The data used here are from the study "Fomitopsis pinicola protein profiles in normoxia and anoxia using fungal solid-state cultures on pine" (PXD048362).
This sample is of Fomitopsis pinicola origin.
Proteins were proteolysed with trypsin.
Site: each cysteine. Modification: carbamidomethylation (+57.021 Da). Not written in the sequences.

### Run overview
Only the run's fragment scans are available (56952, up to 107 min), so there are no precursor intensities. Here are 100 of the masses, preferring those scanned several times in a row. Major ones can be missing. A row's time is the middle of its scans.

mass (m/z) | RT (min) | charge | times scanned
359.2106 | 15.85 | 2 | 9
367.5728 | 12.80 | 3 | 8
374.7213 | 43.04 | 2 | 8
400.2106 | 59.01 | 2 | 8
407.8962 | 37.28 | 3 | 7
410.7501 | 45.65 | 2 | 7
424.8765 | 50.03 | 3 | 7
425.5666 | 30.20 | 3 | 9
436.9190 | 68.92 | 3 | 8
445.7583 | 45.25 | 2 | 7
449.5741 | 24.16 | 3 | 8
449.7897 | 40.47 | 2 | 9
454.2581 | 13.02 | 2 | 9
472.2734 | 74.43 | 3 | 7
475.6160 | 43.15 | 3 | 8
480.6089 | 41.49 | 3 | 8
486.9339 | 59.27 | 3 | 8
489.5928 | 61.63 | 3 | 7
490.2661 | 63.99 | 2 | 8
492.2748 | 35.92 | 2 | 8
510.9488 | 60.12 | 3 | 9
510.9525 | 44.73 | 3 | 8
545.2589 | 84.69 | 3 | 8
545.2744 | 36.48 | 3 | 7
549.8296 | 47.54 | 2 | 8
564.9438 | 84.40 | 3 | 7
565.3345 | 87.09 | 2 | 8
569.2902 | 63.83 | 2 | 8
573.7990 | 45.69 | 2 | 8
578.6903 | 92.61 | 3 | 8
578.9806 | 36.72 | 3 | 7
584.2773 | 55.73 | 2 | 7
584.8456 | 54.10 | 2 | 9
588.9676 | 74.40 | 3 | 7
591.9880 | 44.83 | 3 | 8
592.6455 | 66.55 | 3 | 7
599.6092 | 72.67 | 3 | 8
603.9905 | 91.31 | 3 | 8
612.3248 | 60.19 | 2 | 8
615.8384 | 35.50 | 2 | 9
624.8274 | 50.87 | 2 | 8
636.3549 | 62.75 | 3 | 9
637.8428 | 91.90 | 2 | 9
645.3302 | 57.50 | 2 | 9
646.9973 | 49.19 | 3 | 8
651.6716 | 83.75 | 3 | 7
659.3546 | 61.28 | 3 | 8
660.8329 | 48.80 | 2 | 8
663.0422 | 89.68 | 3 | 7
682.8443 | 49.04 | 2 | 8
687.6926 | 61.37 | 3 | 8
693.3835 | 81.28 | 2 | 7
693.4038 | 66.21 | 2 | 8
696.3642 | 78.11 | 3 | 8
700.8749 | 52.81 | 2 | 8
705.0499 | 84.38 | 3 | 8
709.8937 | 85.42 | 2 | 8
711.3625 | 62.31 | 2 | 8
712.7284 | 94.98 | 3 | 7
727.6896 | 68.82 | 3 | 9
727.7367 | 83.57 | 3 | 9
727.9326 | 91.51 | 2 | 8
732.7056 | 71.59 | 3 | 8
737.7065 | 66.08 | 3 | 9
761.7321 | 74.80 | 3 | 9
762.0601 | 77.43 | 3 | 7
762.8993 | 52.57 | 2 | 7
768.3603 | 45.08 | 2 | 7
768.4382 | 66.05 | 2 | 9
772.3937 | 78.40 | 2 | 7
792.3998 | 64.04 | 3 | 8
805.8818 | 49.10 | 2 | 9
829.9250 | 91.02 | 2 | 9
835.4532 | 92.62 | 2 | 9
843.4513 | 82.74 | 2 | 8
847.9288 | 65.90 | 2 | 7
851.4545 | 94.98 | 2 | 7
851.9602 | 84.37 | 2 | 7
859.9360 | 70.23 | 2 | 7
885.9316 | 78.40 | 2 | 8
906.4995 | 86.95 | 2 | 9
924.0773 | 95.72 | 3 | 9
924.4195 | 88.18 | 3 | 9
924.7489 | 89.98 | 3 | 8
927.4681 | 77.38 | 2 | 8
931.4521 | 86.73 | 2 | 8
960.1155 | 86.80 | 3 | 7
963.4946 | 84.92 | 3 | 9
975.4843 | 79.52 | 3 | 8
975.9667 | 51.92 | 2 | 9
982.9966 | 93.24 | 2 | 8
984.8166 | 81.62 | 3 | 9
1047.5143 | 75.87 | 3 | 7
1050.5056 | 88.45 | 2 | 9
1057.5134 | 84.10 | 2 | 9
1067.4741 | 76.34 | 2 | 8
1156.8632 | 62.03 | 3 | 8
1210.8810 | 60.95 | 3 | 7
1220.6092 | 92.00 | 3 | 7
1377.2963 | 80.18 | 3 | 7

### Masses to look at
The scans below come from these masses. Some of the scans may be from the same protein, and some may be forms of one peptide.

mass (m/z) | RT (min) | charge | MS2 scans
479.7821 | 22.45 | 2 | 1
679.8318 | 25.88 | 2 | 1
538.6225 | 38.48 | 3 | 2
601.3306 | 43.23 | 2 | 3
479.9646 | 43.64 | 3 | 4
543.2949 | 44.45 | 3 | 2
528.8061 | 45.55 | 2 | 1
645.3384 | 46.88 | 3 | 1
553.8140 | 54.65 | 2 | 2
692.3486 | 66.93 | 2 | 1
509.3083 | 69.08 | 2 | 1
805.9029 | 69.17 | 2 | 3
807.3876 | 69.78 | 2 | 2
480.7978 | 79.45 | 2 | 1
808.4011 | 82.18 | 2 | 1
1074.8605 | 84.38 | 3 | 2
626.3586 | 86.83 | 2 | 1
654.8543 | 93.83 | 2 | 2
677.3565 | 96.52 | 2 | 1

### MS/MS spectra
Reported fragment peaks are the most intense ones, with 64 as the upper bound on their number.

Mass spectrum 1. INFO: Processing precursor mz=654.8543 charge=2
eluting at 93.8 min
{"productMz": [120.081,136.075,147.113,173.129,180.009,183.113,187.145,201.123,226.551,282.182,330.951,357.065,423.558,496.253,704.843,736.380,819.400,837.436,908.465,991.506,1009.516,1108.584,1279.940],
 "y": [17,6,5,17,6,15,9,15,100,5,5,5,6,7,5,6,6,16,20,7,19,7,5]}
Rank 1: none found

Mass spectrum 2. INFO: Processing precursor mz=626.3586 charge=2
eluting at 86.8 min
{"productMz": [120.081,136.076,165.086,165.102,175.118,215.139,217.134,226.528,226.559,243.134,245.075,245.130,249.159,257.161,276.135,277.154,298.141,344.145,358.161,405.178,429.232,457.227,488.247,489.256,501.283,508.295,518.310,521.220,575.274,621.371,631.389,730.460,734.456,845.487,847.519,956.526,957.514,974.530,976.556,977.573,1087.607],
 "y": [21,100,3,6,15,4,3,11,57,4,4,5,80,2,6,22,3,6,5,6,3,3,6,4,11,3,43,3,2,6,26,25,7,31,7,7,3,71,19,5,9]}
Rank 1: FQELLLVSFR - 0.90
Protein: Rab-GAP TBC domain-containing protein (FOMPIDRAFT_1023536, S8FRZ0, Fomitopsis schrenkii)
What each peak is:
| m/z | ion |
|---|---|
| 175.12 | y1 |
| 508.30 | y4 |
| 621.37 | y5 |
| 734.46 | y6 |
| 276.14 | b2 |
| 405.18 | b3 |
| 1087.61 | y9-NH3 |
| 120.08 | imm(F) |
Likely co-fragmented peptide: YLEDVLPFVR, charge 2, m/z 625.84; its peaks: b2 277.15, y4 518.31, y5 631.39, y6 730.46, y7 845.49, y8 974.53

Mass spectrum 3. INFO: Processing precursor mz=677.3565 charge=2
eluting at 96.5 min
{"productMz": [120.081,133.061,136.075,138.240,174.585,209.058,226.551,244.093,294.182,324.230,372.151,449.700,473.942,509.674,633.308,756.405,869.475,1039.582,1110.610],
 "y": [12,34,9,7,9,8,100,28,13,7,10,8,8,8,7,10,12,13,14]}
Rank 1: DQAGLIYDALFK - 0.99
Protein: Rab-GAP TBC domain-containing protein (FOMPIDRAFT_1023536, S8FRZ0, Fomitopsis schrenkii)
What each peak is:
| m/z | ion |
|---|---|
| 294.18 | y2 |
| 869.48 | y7 |
| 1039.58 | y9 |
| 1110.61 | y10 |
| 244.09 | b2 |
| 372.15 | b4 |
| 120.08 | imm(F) |
| 136.08 | imm(Y) |

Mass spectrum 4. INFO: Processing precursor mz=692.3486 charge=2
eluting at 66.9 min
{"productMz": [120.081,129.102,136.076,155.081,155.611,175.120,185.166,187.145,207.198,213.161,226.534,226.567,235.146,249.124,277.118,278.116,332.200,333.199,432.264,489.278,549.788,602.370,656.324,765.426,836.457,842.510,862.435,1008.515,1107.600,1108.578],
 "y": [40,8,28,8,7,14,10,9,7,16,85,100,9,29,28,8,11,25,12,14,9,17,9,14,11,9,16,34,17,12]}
Rank 1: FEVGDAYLGAVSR - 0.99
Protein: Rab-GAP TBC domain-containing protein (FOMPIDRAFT_1023536, S8FRZ0, Fomitopsis schrenkii)
What each peak is:
| m/z | ion |
|---|---|
| 175.12 | y1 |
| 432.26 | y4 |
| 489.28 | y5 |
| 602.37 | y6 |
| 765.43 | y7 |
| 836.46 | y8 |
| 1008.52 | y10 |
| 1107.60 | y11 |
| 277.12 | b2 |
| 249.12 | a2 |
| 120.08 | imm(F) |
| 136.08 | imm(Y) |

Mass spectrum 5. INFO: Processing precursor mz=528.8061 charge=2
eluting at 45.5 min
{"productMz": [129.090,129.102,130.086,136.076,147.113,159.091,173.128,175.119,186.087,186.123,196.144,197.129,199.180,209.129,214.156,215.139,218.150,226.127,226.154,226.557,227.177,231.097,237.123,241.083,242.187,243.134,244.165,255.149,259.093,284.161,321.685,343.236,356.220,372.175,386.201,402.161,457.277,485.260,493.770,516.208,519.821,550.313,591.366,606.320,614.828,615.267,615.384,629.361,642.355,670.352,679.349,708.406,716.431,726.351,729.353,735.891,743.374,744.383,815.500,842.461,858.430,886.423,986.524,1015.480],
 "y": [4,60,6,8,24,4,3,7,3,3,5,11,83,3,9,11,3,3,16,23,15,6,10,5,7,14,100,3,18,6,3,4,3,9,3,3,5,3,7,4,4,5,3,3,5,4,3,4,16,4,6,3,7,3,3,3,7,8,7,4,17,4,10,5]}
Rank 1: unassigned
A peptide near this m/z would explain some peaks: LLEELKNDTANVPK, charge 3, m/z 528.63; its peaks: y1 147.11, b2 227.18, y2 244.17, y3 343.24, b3 356.22, y4 457.28, b4 485.26, y6 629.36, y8 858.43, y9 986.52

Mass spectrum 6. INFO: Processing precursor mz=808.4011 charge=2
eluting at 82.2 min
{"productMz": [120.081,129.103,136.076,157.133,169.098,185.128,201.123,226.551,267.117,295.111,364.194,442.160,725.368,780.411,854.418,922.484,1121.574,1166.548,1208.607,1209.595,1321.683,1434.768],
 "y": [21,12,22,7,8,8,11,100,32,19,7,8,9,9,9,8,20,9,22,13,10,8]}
Rank 1: MYISPAVEAFGFQR - 0.90
Protein: Uncharacterized protein (FOMPIDRAFT_66542, S8DST3, Fomitopsis schrenkii)
What each peak is:
| m/z | ion |
|---|---|
| 725.37 | y6 |
| 854.42 | y7 |
| 1121.57 | y10 |
| 1208.61 | y11 |
| 1321.68 | y12 |
| 295.11 | b2 |
| 1166.55 | b11 |
| 267.12 | a2 |
| 169.10 | internal PA |
| 201.12 | internal IS |
| 120.08 | imm(F) |
| 136.08 | imm(Y) |

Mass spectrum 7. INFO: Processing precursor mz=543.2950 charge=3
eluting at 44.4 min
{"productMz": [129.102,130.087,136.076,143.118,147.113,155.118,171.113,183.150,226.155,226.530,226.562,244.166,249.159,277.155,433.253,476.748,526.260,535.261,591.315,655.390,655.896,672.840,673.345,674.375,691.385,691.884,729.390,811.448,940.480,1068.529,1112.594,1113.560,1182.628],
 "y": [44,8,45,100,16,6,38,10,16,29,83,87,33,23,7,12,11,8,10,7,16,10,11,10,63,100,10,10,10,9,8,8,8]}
Rank 1: AVLYIQEHVE[+14.0157]STPK - 0.80 or AVLYIQE[+14.0157]HVESTPK - 0.05
These differ only in where the modification sits.
Protein: Terpene cyclase/mutase family member (DAEQUDRAFT_744537, A0A165RG94, Daedalea quercina)
What each peak is (top candidate):
| m/z | ion |
|---|---|
| 147.11 | y1 |
| 244.17 | y2 |
| 674.38 | y6 |
| 940.48 | y8 |
| 1068.53 | y9 |
| 591.32 | y10^2 |
| 672.84 | y11^2 |
| 729.39 | y12^2 |
| 171.11 | b2 |
| 129.10 | y1-H2O |
| 130.09 | y1-NH3 |
| 226.16 | y2-H2O |
| 526.26 | y9-NH3^2 |
| 143.12 | a2 |
| 249.16 | internal LY-CO |
| 277.16 | internal LY |
| 136.08 | imm(Y) |
| 673.35 | y11^2 iso1 |

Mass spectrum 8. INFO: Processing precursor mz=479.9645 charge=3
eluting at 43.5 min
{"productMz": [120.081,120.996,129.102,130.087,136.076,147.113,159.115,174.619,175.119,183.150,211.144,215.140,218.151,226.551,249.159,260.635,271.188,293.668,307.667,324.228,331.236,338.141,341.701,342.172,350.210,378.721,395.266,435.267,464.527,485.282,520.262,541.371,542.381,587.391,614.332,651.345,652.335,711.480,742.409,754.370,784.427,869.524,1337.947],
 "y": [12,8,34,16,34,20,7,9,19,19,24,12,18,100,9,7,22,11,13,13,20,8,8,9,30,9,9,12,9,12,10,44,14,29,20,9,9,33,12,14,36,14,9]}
Rank 1: RKAEELGLPILAK - 0.99
Protein: 3-ketoacyl-CoA thiolase (FOMPIDRAFT_1059682, S8FTH8, Fomitopsis schrenkii)
What each peak is:
| m/z | ion |
|---|---|
| 147.11 | y1 |
| 218.15 | y2 |
| 331.24 | y3 |
| 541.37 | y5 |
| 271.19 | y5^2 |
| 711.48 | y7 |
| 485.28 | b4 |
| 614.33 | b5 |
| 307.67 | b5^2 |
| 784.43 | b7 |
| 129.10 | y1-H2O |
| 130.09 | y1-NH3 |
| 324.23 | internal LPI |
| 395.27 | internal PILA |

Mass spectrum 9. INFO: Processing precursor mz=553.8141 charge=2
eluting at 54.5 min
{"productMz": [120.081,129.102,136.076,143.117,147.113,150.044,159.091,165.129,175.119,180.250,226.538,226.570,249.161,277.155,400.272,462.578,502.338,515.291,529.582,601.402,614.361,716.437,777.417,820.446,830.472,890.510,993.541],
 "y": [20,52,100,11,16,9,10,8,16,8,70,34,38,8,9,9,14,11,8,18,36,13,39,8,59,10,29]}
Rank 1: IYNDVITLR - 0.99
Protein: DUF155-domain-containing protein (DAEQUDRAFT_810640, A0A165R979, Daedalea quercina)
What each peak is:
| m/z | ion |
|---|---|
| 175.12 | y1 |
| 502.34 | y4 |
| 601.40 | y5 |
| 716.44 | y6 |
| 830.47 | y7 |
| 993.54 | y8 |
| 277.16 | b2 |
| 249.16 | a2 |
| 136.08 | imm(Y) |

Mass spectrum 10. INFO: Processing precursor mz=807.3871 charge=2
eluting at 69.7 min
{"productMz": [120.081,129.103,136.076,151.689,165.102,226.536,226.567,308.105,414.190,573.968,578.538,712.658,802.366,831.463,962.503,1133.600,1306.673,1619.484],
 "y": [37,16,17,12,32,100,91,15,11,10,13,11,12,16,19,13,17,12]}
Rank 1: FCSSGLMAVTDIANK - 0.60
Protein: 3-ketoacyl-CoA thiolase (FOMPIDRAFT_1059682, S8FTH8, Fomitopsis schrenkii), if the peptide is right
What each peak is:
| m/z | ion |
|---|---|
| 831.46 | y8 |
| 962.50 | y9 |
| 1306.67 | y13 |
| 308.11 | b2 |
| 129.10 | y1-H2O |
| 120.08 | imm(F) |

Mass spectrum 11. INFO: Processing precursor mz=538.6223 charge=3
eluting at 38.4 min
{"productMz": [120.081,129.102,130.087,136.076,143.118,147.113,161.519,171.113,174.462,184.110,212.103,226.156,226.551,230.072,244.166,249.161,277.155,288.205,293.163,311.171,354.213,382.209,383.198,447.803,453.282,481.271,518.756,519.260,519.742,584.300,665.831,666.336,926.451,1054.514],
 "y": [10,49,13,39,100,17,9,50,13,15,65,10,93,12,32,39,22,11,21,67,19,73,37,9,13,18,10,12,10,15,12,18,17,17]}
Rank 1: AVLYIQEHVESTPK - 0.99
Protein: Terpene cyclase/mutase family member (DAEQUDRAFT_744537, A0A165RG94, Daedalea quercina)
What each peak is:
| m/z | ion |
|---|---|
| 147.11 | y1 |
| 244.17 | y2 |
| 926.45 | y8 |
| 1054.51 | y9 |
| 584.30 | y10^2 |
| 665.83 | y11^2 |
| 171.11 | b2 |
| 129.10 | y1-H2O |
| 130.09 | y1-NH3 |
| 226.16 | y2-H2O |
| 518.76 | y9-H2O^2 |
| 143.12 | a2 |
| 136.08 | imm(Y) |
| 519.26 | y9-H2O^2 iso1 |
| 666.34 | y11^2 iso1 |

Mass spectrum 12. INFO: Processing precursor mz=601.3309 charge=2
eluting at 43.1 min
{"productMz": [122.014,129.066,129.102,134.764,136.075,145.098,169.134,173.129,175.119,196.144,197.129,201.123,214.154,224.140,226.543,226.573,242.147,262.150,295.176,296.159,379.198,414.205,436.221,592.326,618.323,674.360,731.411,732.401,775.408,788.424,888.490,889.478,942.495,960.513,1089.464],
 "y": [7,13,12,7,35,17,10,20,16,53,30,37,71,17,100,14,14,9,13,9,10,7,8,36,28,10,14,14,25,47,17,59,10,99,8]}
Rank 1: QIATGLNELSR - 0.99
Protein: 3-ketoacyl-CoA thiolase (FOMPIDRAFT_1059682, S8FTH8, Fomitopsis schrenkii)
What each peak is:
| m/z | ion |
|---|---|
| 175.12 | y1 |
| 262.15 | y2 |
| 618.32 | y5 |
| 731.41 | y6 |
| 788.42 | y7 |
| 889.48 | y8 |
| 960.51 | y9 |
| 242.15 | b2 |
| 942.50 | y9-H2O |
| 224.14 | b2-H2O |
| 295.18 | b3-H2O |
| 296.16 | b3-NH3 |
| 214.15 | a2 |
| 592.33 | p-H2O^2 |
| 173.13 | internal LS-CO |
| 201.12 | internal LS |

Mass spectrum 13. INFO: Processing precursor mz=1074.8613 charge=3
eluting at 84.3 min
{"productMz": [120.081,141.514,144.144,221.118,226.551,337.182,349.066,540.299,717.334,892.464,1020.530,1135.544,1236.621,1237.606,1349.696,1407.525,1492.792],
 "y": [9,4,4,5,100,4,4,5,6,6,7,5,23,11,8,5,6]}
Rank 1: SAFPQWKPSQTTGGNASQITDGAAAVMLMTR - 0.60
Protein: 3-ketoacyl-CoA thiolase (FOMPIDRAFT_1059682, S8FTH8, Fomitopsis schrenkii), if the peptide is right
What each peak is:
| m/z | ion |
|---|---|
| 892.46 | y8 |
| 1020.53 | y10 |
| 1135.54 | y11 |
| 1236.62 | y12 |
| 1349.70 | y13 |
| 717.33 | b6 |
| 120.08 | imm(F) |

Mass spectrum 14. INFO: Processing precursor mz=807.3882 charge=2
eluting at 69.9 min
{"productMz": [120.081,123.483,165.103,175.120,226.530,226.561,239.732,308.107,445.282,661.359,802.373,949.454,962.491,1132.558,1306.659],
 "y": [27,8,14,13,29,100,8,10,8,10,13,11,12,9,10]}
Rank 1: FCSSGLMAVTDIANK - 0.90
Protein: 3-ketoacyl-CoA thiolase (FOMPIDRAFT_1059682, S8FTH8, Fomitopsis schrenkii)
What each peak is:
| m/z | ion |
|---|---|
| 445.28 | y4 |
| 661.36 | y6 |
| 962.49 | y9 |
| 1306.66 | y13 |
| 308.11 | b2 |
| 120.08 | imm(F) |

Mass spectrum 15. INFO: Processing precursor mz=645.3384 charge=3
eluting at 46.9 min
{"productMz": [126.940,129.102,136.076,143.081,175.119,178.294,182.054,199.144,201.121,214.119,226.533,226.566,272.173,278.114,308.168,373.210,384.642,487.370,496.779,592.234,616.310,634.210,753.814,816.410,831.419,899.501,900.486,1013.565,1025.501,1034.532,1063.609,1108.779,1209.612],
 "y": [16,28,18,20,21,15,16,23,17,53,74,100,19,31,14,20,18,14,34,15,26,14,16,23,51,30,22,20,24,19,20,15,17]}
Rank 1: VNVNGGAIALGHPLGCTGAR - 0.90
Protein: 3-ketoacyl-CoA thiolase (FOMPIDRAFT_1059682, S8FTH8, Fomitopsis schrenkii)
What each peak is:
| m/z | ion |
|---|---|
| 175.12 | y1 |
| 831.42 | y8 |
| 1025.50 | y10 |
| 1209.61 | y12 |
| 214.12 | b2 |
| 816.41 | b17^2 |

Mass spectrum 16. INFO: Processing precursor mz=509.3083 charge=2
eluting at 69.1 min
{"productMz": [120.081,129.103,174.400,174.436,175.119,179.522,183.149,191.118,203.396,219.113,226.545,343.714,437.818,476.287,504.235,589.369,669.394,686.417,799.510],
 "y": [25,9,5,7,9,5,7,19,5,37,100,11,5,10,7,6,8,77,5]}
Rank 1: FAIPLSTIR - 0.99
Protein: Rab-GAP TBC domain-containing protein (FOMPIDRAFT_1023536, S8FRZ0, Fomitopsis schrenkii)
What each peak is:
| m/z | ion |
|---|---|
| 175.12 | y1 |
| 476.29 | y4 |
| 589.37 | y5 |
| 686.42 | y6 |
| 343.71 | y6^2 |
| 799.51 | y7 |
| 219.11 | b2 |
| 669.39 | y6-NH3 |
| 191.12 | a2 |
| 120.08 | imm(F) |

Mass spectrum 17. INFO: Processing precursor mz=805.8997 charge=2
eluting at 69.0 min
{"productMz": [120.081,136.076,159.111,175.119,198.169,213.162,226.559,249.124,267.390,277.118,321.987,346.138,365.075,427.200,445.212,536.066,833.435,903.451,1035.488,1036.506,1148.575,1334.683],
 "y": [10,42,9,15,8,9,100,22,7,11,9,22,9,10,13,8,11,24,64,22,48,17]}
Rank 1: EFSVISDDTIVTER - 0.90
Protein: Rab-GAP TBC domain-containing protein (FOMPIDRAFT_1023536, S8FRZ0, Fomitopsis schrenkii)
What each peak is:
| m/z | ion |
|---|---|
| 175.12 | y1 |
| 833.44 | y7 |
| 1035.49 | y9 |
| 1148.58 | y10 |
| 1334.68 | y12 |
| 277.12 | b2 |
| 346.14 | b3-H2O |
| 445.21 | b4-H2O |
| 249.12 | a2 |
| 213.16 | internal VI |
| 120.08 | imm(F) |

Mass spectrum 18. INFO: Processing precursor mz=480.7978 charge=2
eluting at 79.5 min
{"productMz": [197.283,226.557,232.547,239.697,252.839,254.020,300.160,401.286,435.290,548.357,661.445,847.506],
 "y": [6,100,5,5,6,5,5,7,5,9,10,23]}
Rank 1: IGELFLLR - 0.99
Protein: DUF155-domain-containing protein (DAEQUDRAFT_810640, A0A165R979, Daedalea quercina)
What each peak is:
| m/z | ion |
|---|---|
| 401.29 | y3 |
| 548.36 | y4 |
| 661.45 | y5 |
| 847.51 | y7 |
| 300.16 | b3 |

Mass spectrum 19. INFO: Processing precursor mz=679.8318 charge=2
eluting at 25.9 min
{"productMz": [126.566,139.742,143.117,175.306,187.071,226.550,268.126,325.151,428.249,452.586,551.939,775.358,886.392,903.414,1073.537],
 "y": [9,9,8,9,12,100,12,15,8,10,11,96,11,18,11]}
Rank 1: EGVGLQPGETESR - 0.90
Protein: Zn(2)-C6 fungal-type domain-containing protein (FOMPIDRAFT_132509, S8F8P0, Fomitopsis schrenkii)
What each peak is:
| m/z | ion |
|---|---|
| 775.36 | y7 |
| 903.41 | y8 |
| 1073.54 | y10 |
| 187.07 | b2 |
| 886.39 | y8-NH3 |
| 268.13 | b3-H2O |
| 325.15 | b4-H2O |

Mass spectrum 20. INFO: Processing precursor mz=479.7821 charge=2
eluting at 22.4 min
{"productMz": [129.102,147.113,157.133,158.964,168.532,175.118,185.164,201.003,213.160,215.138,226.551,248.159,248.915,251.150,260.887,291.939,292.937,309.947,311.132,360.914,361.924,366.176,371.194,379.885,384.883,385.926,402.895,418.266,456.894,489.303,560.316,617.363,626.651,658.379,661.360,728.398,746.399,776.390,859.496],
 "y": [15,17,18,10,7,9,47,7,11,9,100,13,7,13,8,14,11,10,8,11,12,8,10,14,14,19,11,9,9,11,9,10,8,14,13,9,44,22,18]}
Rank 1: VLEQAGITK - 0.99
Protein: 3-ketoacyl-CoA thiolase (FOMPIDRAFT_1059682, S8FTH8, Fomitopsis schrenkii)
What each peak is:
| m/z | ion |
|---|---|
| 147.11 | y1 |
| 248.16 | y2 |
| 418.27 | y4 |
| 489.30 | y5 |
| 617.36 | y6 |
| 746.40 | y7 |
| 859.50 | y8 |
| 213.16 | b2 |
| 129.10 | y1-H2O |
| 728.40 | y7-H2O |
| 185.16 | a2 |
| 371.19 | internal LEQ |

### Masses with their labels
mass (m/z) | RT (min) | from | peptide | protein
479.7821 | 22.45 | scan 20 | VLEQAGITK | 3-ketoacyl-CoA thiolase (S8FTH8)
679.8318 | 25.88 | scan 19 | EGVGLQPGETESR | Zn(2)-C6 fungal-type domain-containing protein (S8F8P0)
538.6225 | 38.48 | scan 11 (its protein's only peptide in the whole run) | AVLYIQEHVESTPK | Terpene cyclase/mutase family member (A0A165RG94) (rests on one peptide)
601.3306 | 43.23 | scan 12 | QIATGLNELSR | 3-ketoacyl-CoA thiolase (S8FTH8)
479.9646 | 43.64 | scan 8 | RKAEELGLPILAK | 3-ketoacyl-CoA thiolase (S8FTH8)
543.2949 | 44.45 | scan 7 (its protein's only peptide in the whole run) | AVLYIQEHVE[+14.0157]STPK (site uncertain) | Terpene cyclase/mutase family member (A0A165RG94) (rests on one peptide)
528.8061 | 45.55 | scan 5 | not assigned | -
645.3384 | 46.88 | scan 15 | VNVNGGAIALGHPLGCTGAR | 3-ketoacyl-CoA thiolase (S8FTH8)
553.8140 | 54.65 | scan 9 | IYNDVITLR | DUF155-domain-containing protein (A0A165R979)
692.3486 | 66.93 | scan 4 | FEVGDAYLGAVSR | Rab-GAP TBC domain-containing protein (S8FRZ0)
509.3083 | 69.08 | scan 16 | FAIPLSTIR | Rab-GAP TBC domain-containing protein (S8FRZ0)
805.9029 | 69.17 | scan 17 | EFSVISDDTIVTER | Rab-GAP TBC domain-containing protein (S8FRZ0)
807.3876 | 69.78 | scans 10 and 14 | FCSSGLMAVTDIANK | 3-ketoacyl-CoA thiolase (S8FTH8)
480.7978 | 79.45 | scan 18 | IGELFLLR | DUF155-domain-containing protein (A0A165R979)
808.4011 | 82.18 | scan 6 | MYISPAVEAFGFQR | Uncharacterized protein (S8DST3)
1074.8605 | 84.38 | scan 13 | SAFPQWKPSQTTGGNASQITDGAAAVMLMTR (uncertain) | 3-ketoacyl-CoA thiolase (S8FTH8), if the peptide is right
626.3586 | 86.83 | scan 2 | FQELLLVSFR | Rab-GAP TBC domain-containing protein (S8FRZ0)
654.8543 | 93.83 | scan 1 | not assigned | -
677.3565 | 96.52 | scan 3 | DQAGLIYDALFK | Rab-GAP TBC domain-containing protein (S8FRZ0)

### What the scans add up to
- Scans 2, 3, 4, 16 and 17: 5 peptides of Rab-GAP TBC domain-containing protein (FOMPIDRAFT_1023536, S8FRZ0, Fomitopsis schrenkii). These scans cover residues 79-87, 482-505, 537-548 and 689-701 of its 965 residues.
- Scans 8, 12, 14, 15 and 20: 5 peptides of 3-ketoacyl-CoA thiolase (FOMPIDRAFT_1059682, S8FTH8, Fomitopsis schrenkii). These scans cover residues 114-128, 287-299, 324-332 and 364-394 of its 420 residues. Scans 10 and 13 may belong here too.
- Scans 9 and 18: 2 peptides of DUF155-domain-containing protein (DAEQUDRAFT_810640, A0A165R979, Daedalea quercina). These scans cover residues 277-285 and 344-351 of its 444 residues.